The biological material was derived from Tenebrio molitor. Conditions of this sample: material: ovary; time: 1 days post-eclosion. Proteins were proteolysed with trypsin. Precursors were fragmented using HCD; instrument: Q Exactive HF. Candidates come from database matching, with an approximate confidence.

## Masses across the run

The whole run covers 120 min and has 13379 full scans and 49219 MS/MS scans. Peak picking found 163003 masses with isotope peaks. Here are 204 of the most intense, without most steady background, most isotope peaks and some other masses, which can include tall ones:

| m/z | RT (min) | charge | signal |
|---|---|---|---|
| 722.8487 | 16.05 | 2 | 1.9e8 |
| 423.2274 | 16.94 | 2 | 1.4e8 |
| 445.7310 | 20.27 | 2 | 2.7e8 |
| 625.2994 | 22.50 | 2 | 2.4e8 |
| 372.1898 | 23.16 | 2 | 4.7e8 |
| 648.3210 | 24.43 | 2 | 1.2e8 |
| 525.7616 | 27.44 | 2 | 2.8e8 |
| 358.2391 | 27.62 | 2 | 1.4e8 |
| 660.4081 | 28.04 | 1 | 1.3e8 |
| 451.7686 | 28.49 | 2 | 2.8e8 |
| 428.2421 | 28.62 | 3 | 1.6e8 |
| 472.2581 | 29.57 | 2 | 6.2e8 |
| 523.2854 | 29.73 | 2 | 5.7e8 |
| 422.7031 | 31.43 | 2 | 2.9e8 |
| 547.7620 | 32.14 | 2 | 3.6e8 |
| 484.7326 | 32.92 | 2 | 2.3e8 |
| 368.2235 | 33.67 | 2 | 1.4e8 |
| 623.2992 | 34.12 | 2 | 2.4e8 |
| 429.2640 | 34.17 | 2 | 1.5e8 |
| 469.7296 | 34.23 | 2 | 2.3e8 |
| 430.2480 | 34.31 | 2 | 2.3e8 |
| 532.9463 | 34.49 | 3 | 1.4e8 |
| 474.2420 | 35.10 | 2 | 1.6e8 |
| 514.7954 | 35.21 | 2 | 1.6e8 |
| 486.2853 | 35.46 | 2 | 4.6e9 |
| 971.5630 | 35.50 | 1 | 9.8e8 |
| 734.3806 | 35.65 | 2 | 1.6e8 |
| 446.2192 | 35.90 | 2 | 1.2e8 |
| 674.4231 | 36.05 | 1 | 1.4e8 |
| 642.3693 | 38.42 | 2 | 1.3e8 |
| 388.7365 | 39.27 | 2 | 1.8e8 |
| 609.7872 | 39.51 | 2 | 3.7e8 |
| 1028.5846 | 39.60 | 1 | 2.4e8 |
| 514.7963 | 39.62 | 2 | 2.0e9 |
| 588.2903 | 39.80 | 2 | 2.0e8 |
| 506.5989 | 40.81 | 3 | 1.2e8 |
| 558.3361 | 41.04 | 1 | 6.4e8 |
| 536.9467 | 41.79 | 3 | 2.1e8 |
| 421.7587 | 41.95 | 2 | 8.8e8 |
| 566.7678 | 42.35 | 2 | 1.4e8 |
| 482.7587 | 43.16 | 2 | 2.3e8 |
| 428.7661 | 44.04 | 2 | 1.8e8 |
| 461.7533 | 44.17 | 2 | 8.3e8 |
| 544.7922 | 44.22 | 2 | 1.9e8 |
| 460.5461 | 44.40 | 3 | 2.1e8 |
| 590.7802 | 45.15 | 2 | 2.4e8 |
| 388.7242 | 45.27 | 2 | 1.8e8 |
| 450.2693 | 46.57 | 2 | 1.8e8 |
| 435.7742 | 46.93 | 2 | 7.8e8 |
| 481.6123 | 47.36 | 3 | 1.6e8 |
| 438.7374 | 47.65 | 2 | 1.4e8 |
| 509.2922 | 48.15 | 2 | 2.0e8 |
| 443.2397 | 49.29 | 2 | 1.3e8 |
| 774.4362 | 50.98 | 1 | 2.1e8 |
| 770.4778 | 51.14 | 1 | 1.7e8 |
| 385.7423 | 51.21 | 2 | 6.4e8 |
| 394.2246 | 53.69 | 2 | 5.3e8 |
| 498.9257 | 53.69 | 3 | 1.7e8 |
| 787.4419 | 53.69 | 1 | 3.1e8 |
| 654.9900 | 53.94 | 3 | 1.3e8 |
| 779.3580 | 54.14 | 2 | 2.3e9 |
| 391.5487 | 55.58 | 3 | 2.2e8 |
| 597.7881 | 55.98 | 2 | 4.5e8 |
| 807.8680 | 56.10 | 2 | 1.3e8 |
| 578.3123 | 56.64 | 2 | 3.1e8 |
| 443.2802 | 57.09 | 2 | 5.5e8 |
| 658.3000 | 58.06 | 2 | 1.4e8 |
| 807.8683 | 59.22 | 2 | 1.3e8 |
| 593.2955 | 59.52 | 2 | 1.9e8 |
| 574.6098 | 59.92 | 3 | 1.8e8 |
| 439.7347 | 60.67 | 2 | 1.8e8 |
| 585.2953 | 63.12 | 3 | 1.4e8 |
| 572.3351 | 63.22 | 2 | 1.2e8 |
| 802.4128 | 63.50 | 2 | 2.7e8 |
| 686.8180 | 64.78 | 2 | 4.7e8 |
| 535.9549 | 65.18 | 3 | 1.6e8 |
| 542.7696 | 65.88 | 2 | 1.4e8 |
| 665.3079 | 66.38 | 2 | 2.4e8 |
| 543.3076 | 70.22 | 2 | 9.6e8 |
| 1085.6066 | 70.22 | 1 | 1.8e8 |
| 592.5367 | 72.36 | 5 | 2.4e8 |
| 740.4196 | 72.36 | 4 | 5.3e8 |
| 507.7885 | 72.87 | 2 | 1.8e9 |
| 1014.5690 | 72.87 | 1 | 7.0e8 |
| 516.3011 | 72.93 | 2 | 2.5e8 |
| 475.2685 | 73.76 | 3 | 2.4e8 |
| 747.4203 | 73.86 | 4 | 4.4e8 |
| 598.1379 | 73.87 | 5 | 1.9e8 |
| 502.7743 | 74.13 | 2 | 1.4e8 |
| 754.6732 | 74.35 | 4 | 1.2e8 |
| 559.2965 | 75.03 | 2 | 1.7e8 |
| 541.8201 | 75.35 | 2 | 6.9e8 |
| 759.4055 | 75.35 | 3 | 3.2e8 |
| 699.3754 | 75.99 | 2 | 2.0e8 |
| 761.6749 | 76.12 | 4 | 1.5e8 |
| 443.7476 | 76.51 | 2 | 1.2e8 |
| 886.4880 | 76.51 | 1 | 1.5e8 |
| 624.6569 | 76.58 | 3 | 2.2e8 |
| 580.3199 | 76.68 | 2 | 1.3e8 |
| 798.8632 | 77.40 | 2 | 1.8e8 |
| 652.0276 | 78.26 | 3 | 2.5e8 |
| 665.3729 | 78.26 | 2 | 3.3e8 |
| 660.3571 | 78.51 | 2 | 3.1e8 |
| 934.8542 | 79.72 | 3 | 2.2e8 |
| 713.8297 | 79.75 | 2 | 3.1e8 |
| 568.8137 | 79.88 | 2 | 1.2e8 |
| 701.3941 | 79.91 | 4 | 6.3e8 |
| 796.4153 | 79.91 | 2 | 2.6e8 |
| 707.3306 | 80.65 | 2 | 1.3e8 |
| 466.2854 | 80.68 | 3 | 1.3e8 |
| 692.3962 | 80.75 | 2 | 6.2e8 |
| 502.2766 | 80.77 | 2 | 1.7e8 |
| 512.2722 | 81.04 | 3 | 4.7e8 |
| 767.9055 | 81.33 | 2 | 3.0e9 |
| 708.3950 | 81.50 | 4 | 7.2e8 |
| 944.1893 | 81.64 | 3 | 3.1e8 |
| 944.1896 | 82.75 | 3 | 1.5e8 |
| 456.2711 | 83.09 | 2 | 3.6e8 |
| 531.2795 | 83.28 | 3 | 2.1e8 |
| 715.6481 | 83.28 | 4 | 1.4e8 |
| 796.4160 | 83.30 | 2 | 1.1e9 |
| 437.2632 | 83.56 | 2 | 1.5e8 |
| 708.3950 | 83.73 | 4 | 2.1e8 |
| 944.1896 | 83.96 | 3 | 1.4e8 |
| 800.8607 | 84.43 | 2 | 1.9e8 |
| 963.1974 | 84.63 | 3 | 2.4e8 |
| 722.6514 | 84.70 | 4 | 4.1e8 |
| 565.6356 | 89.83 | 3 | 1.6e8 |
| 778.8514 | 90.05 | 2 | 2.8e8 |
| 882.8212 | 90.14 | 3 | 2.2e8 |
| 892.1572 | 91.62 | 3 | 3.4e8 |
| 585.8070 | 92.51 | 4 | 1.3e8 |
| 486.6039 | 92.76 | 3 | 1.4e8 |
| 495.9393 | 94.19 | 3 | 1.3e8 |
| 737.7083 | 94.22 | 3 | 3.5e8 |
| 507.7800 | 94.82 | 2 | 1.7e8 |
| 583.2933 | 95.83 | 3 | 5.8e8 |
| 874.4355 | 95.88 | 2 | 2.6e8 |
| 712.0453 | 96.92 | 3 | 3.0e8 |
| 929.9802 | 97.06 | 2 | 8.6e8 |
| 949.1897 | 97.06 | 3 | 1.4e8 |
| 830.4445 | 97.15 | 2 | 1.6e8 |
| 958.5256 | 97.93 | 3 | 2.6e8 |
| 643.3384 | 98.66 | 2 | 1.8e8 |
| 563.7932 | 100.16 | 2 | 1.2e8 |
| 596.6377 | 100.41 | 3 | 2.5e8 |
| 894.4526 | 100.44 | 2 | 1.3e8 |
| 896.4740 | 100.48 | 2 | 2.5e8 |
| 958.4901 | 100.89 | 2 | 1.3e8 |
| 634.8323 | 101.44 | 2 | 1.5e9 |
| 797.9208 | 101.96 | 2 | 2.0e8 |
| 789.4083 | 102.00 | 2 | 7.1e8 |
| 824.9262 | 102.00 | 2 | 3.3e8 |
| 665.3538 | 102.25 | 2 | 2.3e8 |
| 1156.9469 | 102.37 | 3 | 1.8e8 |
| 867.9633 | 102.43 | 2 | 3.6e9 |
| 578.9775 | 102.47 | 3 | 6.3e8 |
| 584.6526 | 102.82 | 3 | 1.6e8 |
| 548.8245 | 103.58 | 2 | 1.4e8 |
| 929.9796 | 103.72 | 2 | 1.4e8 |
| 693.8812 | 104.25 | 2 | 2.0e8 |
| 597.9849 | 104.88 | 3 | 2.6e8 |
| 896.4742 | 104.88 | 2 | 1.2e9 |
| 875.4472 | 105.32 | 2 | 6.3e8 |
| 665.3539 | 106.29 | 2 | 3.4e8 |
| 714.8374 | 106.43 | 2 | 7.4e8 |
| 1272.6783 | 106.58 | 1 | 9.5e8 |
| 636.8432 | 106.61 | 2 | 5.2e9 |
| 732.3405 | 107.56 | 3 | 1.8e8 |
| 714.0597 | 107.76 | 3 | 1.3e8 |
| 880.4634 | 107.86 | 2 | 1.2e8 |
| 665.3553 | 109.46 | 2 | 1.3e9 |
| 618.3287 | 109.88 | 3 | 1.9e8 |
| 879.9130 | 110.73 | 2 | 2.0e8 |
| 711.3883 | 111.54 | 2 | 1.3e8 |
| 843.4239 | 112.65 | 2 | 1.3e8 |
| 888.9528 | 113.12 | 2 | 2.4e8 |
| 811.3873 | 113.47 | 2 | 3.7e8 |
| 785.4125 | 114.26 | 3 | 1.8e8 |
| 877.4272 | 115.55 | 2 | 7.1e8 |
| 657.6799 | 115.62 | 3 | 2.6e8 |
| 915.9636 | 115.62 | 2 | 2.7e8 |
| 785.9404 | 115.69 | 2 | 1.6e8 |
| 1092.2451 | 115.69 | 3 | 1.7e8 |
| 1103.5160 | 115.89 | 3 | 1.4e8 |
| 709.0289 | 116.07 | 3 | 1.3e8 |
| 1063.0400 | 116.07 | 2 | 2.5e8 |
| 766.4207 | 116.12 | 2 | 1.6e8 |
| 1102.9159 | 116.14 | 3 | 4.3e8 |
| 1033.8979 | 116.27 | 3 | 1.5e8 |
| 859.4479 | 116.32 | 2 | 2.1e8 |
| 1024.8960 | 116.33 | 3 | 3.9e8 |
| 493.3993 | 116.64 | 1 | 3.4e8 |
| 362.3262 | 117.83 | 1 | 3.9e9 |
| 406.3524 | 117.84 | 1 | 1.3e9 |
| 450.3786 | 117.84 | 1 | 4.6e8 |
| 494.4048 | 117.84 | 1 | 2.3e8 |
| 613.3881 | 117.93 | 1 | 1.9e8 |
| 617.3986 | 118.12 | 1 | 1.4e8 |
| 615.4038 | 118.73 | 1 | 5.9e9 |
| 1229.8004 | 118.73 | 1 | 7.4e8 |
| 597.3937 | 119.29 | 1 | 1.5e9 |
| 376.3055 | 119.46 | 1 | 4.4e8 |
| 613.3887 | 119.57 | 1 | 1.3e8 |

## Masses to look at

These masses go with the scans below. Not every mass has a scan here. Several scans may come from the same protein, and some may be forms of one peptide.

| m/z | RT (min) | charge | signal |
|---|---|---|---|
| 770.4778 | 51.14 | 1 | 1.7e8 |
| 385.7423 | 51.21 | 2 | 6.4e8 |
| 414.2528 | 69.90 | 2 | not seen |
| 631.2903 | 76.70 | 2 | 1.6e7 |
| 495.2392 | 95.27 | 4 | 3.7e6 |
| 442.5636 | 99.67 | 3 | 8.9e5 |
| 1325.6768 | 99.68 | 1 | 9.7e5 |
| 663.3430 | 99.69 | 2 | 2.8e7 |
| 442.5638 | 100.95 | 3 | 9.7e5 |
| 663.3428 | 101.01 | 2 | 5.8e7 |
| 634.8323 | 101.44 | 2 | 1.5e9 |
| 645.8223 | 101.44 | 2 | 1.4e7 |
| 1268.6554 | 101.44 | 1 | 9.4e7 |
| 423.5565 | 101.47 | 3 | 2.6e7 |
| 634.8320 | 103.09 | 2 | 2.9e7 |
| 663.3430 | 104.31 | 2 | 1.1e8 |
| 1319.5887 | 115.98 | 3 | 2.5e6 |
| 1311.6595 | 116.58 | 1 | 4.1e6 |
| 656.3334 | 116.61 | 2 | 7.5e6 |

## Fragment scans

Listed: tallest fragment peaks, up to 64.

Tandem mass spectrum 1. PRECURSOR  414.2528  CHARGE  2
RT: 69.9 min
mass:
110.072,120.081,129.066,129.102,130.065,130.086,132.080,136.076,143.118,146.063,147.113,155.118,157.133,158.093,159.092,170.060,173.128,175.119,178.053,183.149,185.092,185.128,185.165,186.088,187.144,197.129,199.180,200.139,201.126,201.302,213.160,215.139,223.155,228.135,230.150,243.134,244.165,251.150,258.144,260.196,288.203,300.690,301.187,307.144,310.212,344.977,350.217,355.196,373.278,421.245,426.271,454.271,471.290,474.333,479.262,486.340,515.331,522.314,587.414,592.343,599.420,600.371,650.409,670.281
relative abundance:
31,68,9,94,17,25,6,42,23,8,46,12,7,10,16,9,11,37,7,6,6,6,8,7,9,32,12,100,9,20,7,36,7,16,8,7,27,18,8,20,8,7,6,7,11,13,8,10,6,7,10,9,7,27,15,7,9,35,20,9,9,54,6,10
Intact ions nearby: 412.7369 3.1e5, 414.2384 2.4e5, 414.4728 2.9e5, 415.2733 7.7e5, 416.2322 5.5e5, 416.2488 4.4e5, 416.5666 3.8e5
Match: none found

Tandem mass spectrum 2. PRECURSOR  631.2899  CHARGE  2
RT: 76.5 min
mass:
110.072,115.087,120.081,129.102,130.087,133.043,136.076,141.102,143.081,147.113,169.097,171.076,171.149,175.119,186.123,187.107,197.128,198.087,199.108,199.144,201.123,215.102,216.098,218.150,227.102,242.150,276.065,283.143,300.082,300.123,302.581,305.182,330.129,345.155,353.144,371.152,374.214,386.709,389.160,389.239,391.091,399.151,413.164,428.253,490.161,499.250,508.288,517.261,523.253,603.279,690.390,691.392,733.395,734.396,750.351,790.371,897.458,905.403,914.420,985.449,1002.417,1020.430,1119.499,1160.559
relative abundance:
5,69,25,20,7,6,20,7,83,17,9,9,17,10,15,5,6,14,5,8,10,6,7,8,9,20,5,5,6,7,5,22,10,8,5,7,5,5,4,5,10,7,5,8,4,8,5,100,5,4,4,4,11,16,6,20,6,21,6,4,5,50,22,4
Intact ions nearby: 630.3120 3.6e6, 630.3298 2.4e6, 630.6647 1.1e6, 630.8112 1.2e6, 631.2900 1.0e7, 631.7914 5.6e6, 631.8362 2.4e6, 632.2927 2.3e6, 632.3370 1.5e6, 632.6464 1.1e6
Match: (carb)-VVDDC(cam)LPDSAK (75%)
Assignments:
ion	m/z
a1	115.09
y1-H2O	129.10
y1-NH3	130.09
imm(C(cam))	133.04
b1	143.08
y1	147.11
int VD-CO	187.11
y2-NH3	201.12
int VD	215.10
y2	218.15
b2	242.15
int DC(cam)	276.07
y3	305.18
int VDD	330.13
int DDC(cam)	391.09
int VDDC(cam)	490.16
y5-H2O	499.25
y5	517.26
y7	790.37
y8	905.40
y9-H2O	1002.42
y9	1020.43
y10	1119.50

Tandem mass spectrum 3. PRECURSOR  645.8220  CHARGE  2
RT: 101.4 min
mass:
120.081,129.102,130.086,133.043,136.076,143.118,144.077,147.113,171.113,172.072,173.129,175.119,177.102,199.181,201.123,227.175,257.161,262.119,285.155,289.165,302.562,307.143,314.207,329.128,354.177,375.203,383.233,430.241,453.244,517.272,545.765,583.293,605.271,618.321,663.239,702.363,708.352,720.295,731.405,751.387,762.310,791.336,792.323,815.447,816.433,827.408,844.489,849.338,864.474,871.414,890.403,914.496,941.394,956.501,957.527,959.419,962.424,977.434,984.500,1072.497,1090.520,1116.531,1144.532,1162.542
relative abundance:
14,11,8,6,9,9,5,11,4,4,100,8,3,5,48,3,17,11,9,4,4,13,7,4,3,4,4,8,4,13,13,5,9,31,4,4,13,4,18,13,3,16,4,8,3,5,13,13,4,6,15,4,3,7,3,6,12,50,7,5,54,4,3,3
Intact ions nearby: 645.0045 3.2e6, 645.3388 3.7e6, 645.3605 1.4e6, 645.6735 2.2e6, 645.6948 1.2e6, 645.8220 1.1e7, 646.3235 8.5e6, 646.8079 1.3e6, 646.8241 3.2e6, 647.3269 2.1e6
Match: SILSVADYLC(cam)K, carrying a sodium ion in place of a proton (+21.982 Da) at an undetermined site (90%)
Assignments:
ion	m/z
y1-H2O	129.10
y1-NH3	130.09
imm(C(cam))	133.04
imm(Y)	136.08
int VA-CO	143.12
y1	147.11
int VA	171.11
a2	173.13
int IL-CO	199.18
b2	201.12
int IL	227.18
y2	307.14
b3	314.21
y9++	545.77
y4	583.29
b7	708.35
y5	720.30
y6	791.34
b8	871.41
y7	890.40
a9	956.50
y8-H2O	959.42
y8	977.43
b9	984.50
y9	1090.52
a10	1116.53
b10	1144.53

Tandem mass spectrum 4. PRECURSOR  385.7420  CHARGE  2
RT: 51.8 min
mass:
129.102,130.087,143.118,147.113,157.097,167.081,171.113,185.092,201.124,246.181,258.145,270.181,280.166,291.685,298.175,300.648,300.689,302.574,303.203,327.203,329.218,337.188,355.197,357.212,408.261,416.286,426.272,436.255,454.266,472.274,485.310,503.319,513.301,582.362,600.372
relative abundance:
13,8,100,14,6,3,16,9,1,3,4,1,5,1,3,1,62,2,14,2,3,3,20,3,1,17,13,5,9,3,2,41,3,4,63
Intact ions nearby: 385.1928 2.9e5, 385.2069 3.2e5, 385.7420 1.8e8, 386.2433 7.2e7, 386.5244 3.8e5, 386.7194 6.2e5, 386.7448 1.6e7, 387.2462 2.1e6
Match: GLPSLGVK (99%)
Assignments:
ion	m/z
y1-H2O	129.10
y1-NH3	130.09
a2	143.12
y1	147.11
int GV	157.10
int PS-H2O	167.08
b2	171.11
int PS	185.09
int SL	201.12
y2	246.18
int SLG	258.15
int LGV	270.18
int LPS-H2O	280.17
y6-H2O++	291.69
int LPS	298.18
y6++	300.69
y3	303.20
a4	327.20
b4-H2O	337.19
b4	355.20
int SLGV	357.21
y4	416.29
int PSLGV	454.27
y5-H2O	485.31
y5	503.32
y6-H2O	582.36
y6	600.37

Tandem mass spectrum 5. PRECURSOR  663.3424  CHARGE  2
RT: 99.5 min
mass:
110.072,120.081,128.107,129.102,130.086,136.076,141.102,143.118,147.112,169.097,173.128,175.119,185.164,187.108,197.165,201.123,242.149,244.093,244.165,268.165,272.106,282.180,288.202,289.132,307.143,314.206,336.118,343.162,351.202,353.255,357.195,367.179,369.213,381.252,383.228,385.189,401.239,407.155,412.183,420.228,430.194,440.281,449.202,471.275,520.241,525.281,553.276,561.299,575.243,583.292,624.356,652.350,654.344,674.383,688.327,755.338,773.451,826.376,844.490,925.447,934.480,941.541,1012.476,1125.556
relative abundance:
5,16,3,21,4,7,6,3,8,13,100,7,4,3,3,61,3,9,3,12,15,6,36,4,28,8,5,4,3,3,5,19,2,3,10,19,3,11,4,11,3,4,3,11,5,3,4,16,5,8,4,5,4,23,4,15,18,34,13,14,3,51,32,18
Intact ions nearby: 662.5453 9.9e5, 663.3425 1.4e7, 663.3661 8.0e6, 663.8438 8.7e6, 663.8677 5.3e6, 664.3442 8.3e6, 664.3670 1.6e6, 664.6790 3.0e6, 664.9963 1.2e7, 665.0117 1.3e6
Against scan 3, this peptide measures about 35.04 Da heavier. Shared peaks include that scan's b2, b3, y1, y2 and y4. Moved by the same mass: that scan's y5 to 755.34, y6 to 826.38, y7 to 925.45, y8 to 1012.48, y9 to 1125.56.
Match: SILSVAD(cam)YLC(cam)K (90%)
Assignments:
ion	m/z
y1-H2O	129.10
y1-NH3	130.09
imm(Y)	136.08
y1	147.11
int SV-H2O	169.10
a2	173.13
int SV	187.11
b2	201.12
int AD(cam)	244.09
y2-H2O	289.13
y2	307.14
b3	314.21
int D(cam)Y	336.12
int VAD(cam)	343.16
b4-H2O	383.23
b4	401.24
int AD(cam)Y	407.16
y3	420.23
int SVAD(cam)	430.19
int D(cam)YL	449.20
int AD(cam)YL	520.24
y4	583.29
y5	755.34
y6	826.38
y7	925.45
y8	1012.48
y9	1125.56

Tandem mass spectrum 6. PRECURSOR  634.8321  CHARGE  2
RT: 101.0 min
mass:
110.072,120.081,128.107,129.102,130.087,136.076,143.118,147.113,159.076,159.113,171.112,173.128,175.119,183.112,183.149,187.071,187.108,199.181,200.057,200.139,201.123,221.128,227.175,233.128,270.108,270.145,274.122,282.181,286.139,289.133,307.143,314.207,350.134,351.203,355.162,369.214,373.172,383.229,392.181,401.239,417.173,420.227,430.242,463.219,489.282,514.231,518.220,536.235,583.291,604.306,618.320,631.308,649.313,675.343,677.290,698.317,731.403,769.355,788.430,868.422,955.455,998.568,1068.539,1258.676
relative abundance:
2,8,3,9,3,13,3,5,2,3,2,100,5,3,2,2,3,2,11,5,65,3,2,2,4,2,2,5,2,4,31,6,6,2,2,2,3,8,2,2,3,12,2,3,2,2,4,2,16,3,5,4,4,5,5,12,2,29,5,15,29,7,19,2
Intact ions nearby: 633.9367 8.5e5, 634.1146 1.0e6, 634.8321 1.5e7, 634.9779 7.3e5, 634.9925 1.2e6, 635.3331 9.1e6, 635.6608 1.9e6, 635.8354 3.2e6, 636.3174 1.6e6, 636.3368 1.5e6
Against scan 5, this peptide measures about 57.02 Da lighter. Recurring here: that scan's b2, b3, b4, y1, y2, y3 and y4. Moved by the same mass: that scan's y5 to 698.32, y6 to 769.36, y7 to 868.42, y8 to 955.46, y9 to 1068.54.
Match: SILSVADYLC(cam)K (99%)
Assignments:
ion	m/z
y1-H2O	129.10
y1-NH3	130.09
imm(Y)	136.08
int VA-CO	143.12
y1	147.11
int AD-CO	159.08
int SV-CO	159.11
int VA	171.11
a2	173.13
b2-H2O	183.11
int AD	187.07
int SV	187.11
int IL-CO	199.18
b2	201.12
int IL	227.18
int LC(cam)	274.12
int VAD	286.14
y2-H2O	289.13
y2	307.14
b3	314.21
int ADY	350.13
int SVAD	373.17
b4-H2O	383.23
int DYL	392.18
b4	401.24
y3	420.23
int ADYL	463.22
y4	583.29
y5	698.32
y6	769.36
y7	868.42
y8	955.46
y9	1068.54

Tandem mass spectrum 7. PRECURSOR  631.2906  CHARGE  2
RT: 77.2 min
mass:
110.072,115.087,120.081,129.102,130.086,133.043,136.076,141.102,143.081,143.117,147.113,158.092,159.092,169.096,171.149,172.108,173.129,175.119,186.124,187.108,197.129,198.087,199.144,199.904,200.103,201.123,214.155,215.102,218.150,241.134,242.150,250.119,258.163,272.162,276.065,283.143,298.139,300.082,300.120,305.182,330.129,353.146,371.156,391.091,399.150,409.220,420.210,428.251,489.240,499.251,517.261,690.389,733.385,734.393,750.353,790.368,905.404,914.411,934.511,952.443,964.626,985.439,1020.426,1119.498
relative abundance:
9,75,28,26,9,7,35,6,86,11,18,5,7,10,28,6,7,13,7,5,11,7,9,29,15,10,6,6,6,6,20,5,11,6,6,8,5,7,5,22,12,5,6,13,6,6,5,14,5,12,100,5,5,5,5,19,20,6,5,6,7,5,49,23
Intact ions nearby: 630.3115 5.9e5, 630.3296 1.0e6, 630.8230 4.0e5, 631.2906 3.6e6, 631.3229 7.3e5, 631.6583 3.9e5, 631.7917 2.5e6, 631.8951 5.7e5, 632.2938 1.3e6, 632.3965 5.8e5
Match: (carb)-VVDDC(cam)LPDSAK (80%)
Assignments:
ion	m/z
a1	115.09
y1-H2O	129.10
y1-NH3	130.09
imm(C(cam))	133.04
b1	143.08
y1	147.11
int VD-CO	187.11
y2-NH3	201.12
a2	214.16
int VD	215.10
y2	218.15
b2	242.15
int DC(cam)	276.07
int PDS	300.12
y3	305.18
int VDD	330.13
int PDSA	371.16
int DDC(cam)	391.09
y4	420.21
y5-H2O	499.25
y5	517.26
y7	790.37
y8	905.40
y9	1020.43
y10	1119.50

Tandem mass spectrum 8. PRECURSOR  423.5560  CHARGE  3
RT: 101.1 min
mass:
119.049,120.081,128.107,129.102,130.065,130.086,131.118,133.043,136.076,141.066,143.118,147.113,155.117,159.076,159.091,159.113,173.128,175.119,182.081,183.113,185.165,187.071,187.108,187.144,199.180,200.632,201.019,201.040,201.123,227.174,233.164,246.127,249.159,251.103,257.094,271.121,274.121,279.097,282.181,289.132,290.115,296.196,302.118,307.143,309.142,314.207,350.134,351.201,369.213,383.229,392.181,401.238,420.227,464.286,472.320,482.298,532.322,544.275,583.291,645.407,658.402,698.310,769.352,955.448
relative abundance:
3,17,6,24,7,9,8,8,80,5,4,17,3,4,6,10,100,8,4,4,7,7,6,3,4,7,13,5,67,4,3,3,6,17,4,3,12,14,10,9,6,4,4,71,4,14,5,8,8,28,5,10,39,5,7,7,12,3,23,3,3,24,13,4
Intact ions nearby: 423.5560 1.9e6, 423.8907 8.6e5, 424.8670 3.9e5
Same neutral mass as scan 6, at another charge and at about the same time. Shared peaks include that scan's b4, y1, y2, y3, y4, y5, y6 and y8.
Match: SILSVADYLC(cam)K (99%)
Assignments:
ion	m/z
y1-H2O	129.10
y1-NH3	130.09
imm(C(cam))	133.04
imm(Y)	136.08
y1	147.11
int AD-CO	159.08
int SV-CO	159.11
a2	173.13
b2-H2O	183.11
int AD	187.07
int SV	187.11
int IL-CO	199.18
b2	201.12
int IL	227.17
int LC(cam)-CO	246.13
int DY-CO	251.10
int LC(cam)	274.12
int DY	279.10
y2-H2O	289.13
y2-NH3	290.12
b3-H2O	296.20
y2	307.14
b3	314.21
int ADY	350.13
b4-H2O	383.23
int DYL	392.18
b4	401.24
y3	420.23
b5-H2O	482.30
y4	583.29
y5	698.31
y6	769.35
y8	955.45

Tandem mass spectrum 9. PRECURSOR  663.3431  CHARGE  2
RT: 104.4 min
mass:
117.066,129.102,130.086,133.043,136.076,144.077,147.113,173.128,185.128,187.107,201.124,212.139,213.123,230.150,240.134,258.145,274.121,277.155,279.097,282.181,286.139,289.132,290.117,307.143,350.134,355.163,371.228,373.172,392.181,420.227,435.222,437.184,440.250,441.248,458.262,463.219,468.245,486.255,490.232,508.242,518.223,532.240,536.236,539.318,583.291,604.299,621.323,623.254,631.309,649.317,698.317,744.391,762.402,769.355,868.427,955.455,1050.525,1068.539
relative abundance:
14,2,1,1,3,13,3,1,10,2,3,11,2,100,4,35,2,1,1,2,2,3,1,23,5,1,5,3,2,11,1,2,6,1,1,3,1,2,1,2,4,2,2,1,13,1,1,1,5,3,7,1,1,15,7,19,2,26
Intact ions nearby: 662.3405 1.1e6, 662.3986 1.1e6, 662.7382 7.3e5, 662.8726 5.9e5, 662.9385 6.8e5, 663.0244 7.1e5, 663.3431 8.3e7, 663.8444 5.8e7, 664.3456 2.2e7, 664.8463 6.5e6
The same precursor as scan 5, but 5 min later. A modification may sit on another residue here, which would move the fragments between the two sites. Shared peaks include that scan's y1, y2, y3 and y4.
Match: (cam)-SILSVADYLC(cam)K (70%)
Assignments:
ion	m/z
a1	117.07
y1-H2O	129.10
y1-NH3	130.09
imm(C(cam))	133.04
imm(Y)	136.08
y1	147.11
int LS-CO	173.13
int SV	187.11
int LS	201.12
a2	230.15
b2-H2O	240.13
b2	258.15
int LC(cam)	274.12
int YL	277.16
int DY	279.10
int VAD	286.14
y2-H2O	289.13
y2-NH3	290.12
y2	307.14
int ADY	350.13
b3	371.23
int SVAD	373.17
int DYL	392.18
y3	420.23
int YLC(cam)	437.18
b4-H2O	440.25
b4	458.26
int ADYL	463.22
b5-H2O	539.32
y4	583.29
y5	698.32
y6	769.36
y7	868.43
y8	955.46
y9-H2O	1050.53
y9	1068.54

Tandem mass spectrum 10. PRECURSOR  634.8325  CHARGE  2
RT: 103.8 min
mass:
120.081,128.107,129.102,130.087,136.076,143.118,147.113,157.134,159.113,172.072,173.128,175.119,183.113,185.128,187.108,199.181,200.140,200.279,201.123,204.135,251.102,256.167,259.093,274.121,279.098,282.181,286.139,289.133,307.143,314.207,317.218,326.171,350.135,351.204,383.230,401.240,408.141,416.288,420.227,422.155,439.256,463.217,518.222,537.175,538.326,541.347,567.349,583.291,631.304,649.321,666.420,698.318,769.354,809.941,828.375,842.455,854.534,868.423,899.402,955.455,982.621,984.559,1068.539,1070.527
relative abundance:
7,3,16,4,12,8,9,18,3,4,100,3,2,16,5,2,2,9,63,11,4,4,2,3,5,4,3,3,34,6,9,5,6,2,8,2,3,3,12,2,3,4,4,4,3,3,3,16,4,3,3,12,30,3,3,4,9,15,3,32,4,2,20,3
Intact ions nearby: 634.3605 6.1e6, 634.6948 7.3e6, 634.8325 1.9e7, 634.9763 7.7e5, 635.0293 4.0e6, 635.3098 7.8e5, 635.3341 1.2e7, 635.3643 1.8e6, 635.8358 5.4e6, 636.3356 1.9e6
Same precursor as scan 6, but 3 min later. Recurring here: that scan's y2, y3, y4, y5, y6, y7, y8 and y9.
Match: SILSVADYLC(cam)K (99%)
Assignments:
ion	m/z
y1-H2O	129.10
y1-NH3	130.09
imm(Y)	136.08
y1	147.11
int SV-CO	159.11
a2	173.13
b2-H2O	183.11
int SV	187.11
b2	201.12
int DY-CO	251.10
int LC(cam)	274.12
int DY	279.10
int VAD	286.14
y2-H2O	289.13
y2	307.14
b3	314.21
int ADY	350.14
b4-H2O	383.23
b4	401.24
y3	420.23
int ADYL	463.22
y4	583.29
y5	698.32
y6	769.35
y7	868.42
y8	955.46
y9	1068.54

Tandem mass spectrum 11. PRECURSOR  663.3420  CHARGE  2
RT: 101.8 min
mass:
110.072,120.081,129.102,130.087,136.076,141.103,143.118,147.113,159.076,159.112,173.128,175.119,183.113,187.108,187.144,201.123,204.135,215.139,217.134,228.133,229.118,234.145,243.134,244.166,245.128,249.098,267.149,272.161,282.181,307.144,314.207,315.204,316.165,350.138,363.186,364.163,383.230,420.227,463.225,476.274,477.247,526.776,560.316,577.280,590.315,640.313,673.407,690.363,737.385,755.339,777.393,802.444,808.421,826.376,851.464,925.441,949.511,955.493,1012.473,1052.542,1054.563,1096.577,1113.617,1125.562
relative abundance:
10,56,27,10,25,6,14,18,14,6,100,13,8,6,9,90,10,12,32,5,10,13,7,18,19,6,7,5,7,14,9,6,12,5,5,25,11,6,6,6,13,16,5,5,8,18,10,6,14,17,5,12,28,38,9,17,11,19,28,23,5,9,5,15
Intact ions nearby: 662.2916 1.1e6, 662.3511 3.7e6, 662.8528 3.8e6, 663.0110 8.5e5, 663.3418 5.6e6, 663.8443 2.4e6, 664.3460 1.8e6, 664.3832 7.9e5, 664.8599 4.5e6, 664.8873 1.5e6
Match: SILSVAD(cam)YLC(cam)K (30%)
Assignments:
ion	m/z
y1-H2O	129.10
y1-NH3	130.09
imm(Y)	136.08
y1	147.11
int SV-CO	159.11
a2	173.13
b2-H2O	183.11
int SV	187.11
b2	201.12
y2	307.14
b3	314.21
b4-H2O	383.23
y3	420.23
y7++	463.23
y5	755.34
y6	826.38
y7	925.44
y8	1012.47
y9	1125.56

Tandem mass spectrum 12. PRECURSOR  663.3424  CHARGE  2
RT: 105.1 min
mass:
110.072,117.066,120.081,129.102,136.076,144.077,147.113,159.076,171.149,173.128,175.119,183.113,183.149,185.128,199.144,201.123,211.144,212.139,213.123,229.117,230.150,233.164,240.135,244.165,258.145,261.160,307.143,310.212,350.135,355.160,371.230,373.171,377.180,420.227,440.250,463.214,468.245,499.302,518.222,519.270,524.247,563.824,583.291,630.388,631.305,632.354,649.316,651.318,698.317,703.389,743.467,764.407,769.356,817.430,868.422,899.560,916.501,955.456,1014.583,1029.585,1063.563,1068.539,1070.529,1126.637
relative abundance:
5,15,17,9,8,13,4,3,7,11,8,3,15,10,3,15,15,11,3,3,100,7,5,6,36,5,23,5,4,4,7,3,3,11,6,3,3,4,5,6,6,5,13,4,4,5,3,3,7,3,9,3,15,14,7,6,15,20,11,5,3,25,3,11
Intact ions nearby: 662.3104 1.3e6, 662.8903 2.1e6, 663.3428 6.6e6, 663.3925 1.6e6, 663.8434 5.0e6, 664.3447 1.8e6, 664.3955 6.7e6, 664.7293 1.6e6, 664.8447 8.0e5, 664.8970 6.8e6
Same precursor as scan 5, but 6 min later. A modification may sit on another residue here, which would move the fragments between the two sites. Shared peaks include that scan's y1, y2, y3 and y4.
Match: (cam)-SILSVADYLC(cam)K (65%)
Assignments:
ion	m/z
a1	117.07
y1-H2O	129.10
imm(Y)	136.08
y1	147.11
int LS-CO	173.13
int LS-H2O	183.11
int LS	201.12
a2	230.15
b2-H2O	240.14
b2	258.15
y2	307.14
int ADY	350.14
b3	371.23
int SVAD	373.17
y3	420.23
b4-H2O	440.25
y4	583.29
y5	698.32
y6	769.36
y7	868.42
y8	955.46
y9	1068.54

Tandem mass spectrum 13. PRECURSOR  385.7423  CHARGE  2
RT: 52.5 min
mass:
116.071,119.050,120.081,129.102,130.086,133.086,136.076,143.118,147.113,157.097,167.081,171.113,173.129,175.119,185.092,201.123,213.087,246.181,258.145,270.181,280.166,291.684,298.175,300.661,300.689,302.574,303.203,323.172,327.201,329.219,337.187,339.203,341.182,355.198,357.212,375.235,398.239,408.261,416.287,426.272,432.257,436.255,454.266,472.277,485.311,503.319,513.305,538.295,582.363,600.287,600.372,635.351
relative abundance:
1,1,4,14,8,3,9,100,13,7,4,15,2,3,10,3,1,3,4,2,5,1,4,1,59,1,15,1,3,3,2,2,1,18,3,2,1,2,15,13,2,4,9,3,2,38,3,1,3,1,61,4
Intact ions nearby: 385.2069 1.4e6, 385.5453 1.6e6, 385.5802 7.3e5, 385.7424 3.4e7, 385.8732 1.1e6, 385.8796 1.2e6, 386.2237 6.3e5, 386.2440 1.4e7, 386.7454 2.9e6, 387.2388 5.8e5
Same precursor as scan 4. Recurring here: scan 4's b4, y1, y2, y3, y4, y5, y6 and y6++.
Match: GLPSLGVK (99%)
Assignments:
ion	m/z
y1-H2O	129.10
y1-NH3	130.09
a2	143.12
y1	147.11
int GV	157.10
int PS-H2O	167.08
b2	171.11
int SL-CO	173.13
int PS	185.09
int SL	201.12
y2	246.18
int SLG	258.15
int LGV	270.18
int LPS-H2O	280.17
y6-H2O++	291.68
int LPS	298.18
y6++	300.69
y3	303.20
a4	327.20
b4-H2O	337.19
b4	355.20
int SLGV	357.21
y4	416.29
int PSLGV	454.27
y5-H2O	485.31
y5	503.32
y6-H2O	582.36
y6	600.37

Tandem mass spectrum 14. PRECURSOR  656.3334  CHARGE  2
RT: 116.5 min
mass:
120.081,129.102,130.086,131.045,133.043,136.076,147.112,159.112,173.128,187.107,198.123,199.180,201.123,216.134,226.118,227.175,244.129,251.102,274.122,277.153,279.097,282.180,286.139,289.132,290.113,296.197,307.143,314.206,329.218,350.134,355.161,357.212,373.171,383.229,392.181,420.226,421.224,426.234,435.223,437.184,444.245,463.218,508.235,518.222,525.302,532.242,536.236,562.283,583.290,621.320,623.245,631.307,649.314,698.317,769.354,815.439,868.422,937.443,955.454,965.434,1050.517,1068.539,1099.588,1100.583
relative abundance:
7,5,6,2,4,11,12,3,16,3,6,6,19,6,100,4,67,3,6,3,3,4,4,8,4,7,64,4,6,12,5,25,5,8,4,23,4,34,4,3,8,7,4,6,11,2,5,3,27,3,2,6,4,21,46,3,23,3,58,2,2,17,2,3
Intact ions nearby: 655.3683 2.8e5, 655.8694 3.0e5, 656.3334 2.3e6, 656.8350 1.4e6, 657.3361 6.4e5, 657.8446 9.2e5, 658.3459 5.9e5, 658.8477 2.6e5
Relative to scan 5, the neutral mass is about 14.02 Da lighter. Shared peaks include that scan's y1, y2, y3 and y4.
Match: (carb)-SILSVADYLC(cam)K (90%)
Assignments:
ion	m/z
y1-H2O	129.10
y1-NH3	130.09
b1	131.05
imm(C(cam))	133.04
imm(Y)	136.08
y1	147.11
int SV-CO	159.11
int LS-CO	173.13
int SV	187.11
int IL-CO	199.18
int LS	201.12
a2	216.13
b2-H2O	226.12
int IL	227.18
b2	244.13
int DY-CO	251.10
int LC(cam)	274.12
int YL	277.15
int DY	279.10
int VAD	286.14
y2-H2O	289.13
y2-NH3	290.11
int ILS-H2O	296.20
y2	307.14
int ILS	314.21
a3	329.22
int ADY	350.13
b3	357.21
int SVAD	373.17
int DYL	392.18
y3	420.23
b4-H2O	426.23
int YLC(cam)	437.18
b4	444.25
int ADYL	463.22
b5-H2O	525.30
y4	583.29
y5	698.32
y6	769.35
y7	868.42
y8-H2O	937.44
y8	955.45
y9	1068.54

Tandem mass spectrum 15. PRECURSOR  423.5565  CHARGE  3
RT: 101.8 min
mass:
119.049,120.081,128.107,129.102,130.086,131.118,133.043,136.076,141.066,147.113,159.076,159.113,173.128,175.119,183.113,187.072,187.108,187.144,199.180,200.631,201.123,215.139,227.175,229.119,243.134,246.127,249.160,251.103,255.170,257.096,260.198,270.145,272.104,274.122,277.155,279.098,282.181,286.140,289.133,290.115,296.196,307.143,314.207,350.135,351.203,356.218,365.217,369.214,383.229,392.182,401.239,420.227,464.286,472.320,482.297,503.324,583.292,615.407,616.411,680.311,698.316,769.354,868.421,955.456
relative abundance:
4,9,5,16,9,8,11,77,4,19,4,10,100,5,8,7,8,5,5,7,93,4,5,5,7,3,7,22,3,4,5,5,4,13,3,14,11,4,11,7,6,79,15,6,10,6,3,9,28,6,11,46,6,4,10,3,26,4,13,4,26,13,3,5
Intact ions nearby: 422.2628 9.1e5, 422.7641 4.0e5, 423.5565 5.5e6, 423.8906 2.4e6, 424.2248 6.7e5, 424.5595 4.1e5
Same precursor as scan 8. Shared peaks include scan 8's b4, y1, y2, y3, y4, y5, y6 and y8.
Match: SILSVADYLC(cam)K (99%)
Assignments:
ion	m/z
y1-H2O	129.10
y1-NH3	130.09
imm(C(cam))	133.04
imm(Y)	136.08
y1	147.11
int AD-CO	159.08
int SV-CO	159.11
a2	173.13
b2-H2O	183.11
int AD	187.07
int SV	187.11
int IL-CO	199.18
b2	201.12
int IL	227.18
int LC(cam)-CO	246.13
int YL-CO	249.16
int DY-CO	251.10
int LC(cam)	274.12
int YL	277.16
int DY	279.10
int VAD	286.14
y2-H2O	289.13
y2-NH3	290.12
b3-H2O	296.20
y2	307.14
b3	314.21
int ADY	350.14
b4-H2O	383.23
int DYL	392.18
b4	401.24
y3	420.23
b5-H2O	482.30
y4	583.29
y5-H2O	680.31
y5	698.32
y6	769.35
y7	868.42
y8	955.46

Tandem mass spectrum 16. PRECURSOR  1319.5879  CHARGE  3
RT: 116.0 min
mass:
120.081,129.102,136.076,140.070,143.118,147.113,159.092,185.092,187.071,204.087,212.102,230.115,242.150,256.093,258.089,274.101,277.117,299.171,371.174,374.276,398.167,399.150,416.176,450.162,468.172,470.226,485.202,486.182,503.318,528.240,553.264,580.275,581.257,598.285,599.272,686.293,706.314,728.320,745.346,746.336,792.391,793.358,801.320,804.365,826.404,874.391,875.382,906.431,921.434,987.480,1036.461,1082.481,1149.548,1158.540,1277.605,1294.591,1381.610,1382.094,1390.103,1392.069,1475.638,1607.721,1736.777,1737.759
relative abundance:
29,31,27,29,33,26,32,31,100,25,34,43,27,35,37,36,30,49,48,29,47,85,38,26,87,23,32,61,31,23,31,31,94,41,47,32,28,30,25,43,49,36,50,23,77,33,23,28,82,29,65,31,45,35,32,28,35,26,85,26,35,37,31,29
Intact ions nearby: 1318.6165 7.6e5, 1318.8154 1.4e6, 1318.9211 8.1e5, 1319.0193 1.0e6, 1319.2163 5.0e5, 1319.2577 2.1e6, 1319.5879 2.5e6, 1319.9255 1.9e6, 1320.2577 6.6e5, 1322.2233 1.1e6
Match: QTGESIFELGNPC(cam)LWEDLEESNEQLDEC(cam)EEKVK selected as M+2 (90%)
Assignments:
ion	m/z
imm(F)	120.08
y1-H2O	129.10
y1	147.11
imm(W)	159.09
int GE	187.07
b2-H2O	212.10
b2	230.12
int QL	242.15
int GES-H2O	256.09
int PC(cam)	258.09
int GES	274.10
int FE	277.12
int PC(cam)L	371.17
y3	374.28
b4-H2O	398.17
b4-NH3	399.15
b4	416.18
b5-H2O	485.20
b5-NH3	486.18
y4	503.32
b6-H2O	598.29
b6-NH3	599.27
int PC(cam)LWE	686.29
b7-H2O	745.35
b7-NH3	746.34
y6	792.39
int PC(cam)LWED	801.32
y13++	804.37
b8-H2O	874.39
b8-NH3	875.38
y7	921.43
b9-H2O	987.48
y8	1036.46
y9	1149.55
b11-H2O	1158.54
y10	1277.61
y22++	1390.10
y24++	1475.64
y13	1607.72
y14	1736.78

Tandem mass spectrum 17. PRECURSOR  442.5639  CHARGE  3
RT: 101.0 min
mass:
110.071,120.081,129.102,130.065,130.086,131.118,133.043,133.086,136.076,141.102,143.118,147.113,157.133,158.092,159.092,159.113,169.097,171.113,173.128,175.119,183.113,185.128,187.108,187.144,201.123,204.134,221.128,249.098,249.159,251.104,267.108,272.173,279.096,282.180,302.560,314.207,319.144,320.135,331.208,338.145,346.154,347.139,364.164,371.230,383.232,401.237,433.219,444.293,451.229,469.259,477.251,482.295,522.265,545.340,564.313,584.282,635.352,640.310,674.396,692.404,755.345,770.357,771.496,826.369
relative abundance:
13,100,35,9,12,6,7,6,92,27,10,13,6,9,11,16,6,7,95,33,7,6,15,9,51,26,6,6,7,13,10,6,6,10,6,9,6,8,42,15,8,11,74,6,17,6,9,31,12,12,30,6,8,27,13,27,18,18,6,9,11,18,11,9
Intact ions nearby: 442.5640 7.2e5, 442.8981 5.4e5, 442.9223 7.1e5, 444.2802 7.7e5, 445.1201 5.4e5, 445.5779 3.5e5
Match: unidentified

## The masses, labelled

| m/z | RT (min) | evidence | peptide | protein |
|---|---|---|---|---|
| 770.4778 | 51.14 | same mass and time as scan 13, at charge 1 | GLPSLGVK | 28 kDa desiccation stress protein (Q27013) |
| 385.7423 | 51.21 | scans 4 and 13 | GLPSLGVK | 28 kDa desiccation stress protein (Q27013) |
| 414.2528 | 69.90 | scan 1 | unassigned | - |
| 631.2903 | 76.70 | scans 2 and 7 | (carb)-VVDDC(cam)LPDSAK (uncertain) | 28 kDa desiccation stress protein (Q27013), if the peptide is right |
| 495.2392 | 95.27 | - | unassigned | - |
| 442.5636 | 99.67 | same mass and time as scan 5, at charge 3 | SILSVAD(cam)YLC(cam)K | 28 kDa desiccation stress protein (Q27013) |
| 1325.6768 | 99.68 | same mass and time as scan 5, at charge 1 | SILSVAD(cam)YLC(cam)K | 28 kDa desiccation stress protein (Q27013) |
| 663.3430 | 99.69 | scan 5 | SILSVAD(cam)YLC(cam)K | 28 kDa desiccation stress protein (Q27013) |
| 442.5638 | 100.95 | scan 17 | unassigned | - |
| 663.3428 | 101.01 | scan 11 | SILSVAD(cam)YLC(cam)K (only a guess) | 28 kDa desiccation stress protein (Q27013), if the peptide is right |
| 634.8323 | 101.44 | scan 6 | SILSVADYLC(cam)K | 28 kDa desiccation stress protein (Q27013) |
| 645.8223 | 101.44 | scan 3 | SILSVADYLC(cam)K and a sodium ion in place of a proton (+21.982 Da), position not fixed by the fragments | 28 kDa desiccation stress protein (Q27013) |
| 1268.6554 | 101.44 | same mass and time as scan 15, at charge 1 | SILSVADYLC(cam)K | 28 kDa desiccation stress protein (Q27013) |
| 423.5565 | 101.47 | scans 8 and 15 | SILSVADYLC(cam)K | 28 kDa desiccation stress protein (Q27013) |
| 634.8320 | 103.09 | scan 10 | SILSVADYLC(cam)K | 28 kDa desiccation stress protein (Q27013) |
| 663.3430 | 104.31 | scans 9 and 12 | (cam)-SILSVADYLC(cam)K (uncertain) | 28 kDa desiccation stress protein (Q27013), if the peptide is right |
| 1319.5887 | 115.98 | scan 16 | QTGESIFELGNPC(cam)LWEDLEESNEQLDEC(cam)EEKVK selected as M+2 | 28 kDa desiccation stress protein (Q27013) |
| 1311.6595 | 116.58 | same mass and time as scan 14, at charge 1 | (carb)-SILSVADYLC(cam)K | 28 kDa desiccation stress protein (Q27013) |
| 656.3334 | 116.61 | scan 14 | (carb)-SILSVADYLC(cam)K | 28 kDa desiccation stress protein (Q27013) |

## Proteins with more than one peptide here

- Scans 3, 4, 5, 6, 8, 10, 13, 14, 15 and 16: 3 peptides of 28 kDa desiccation stress protein (Q27013). These scans cover residues 113-164 of its 225 residues. Scans 2, 7, 9, 11 and 12 may belong here too.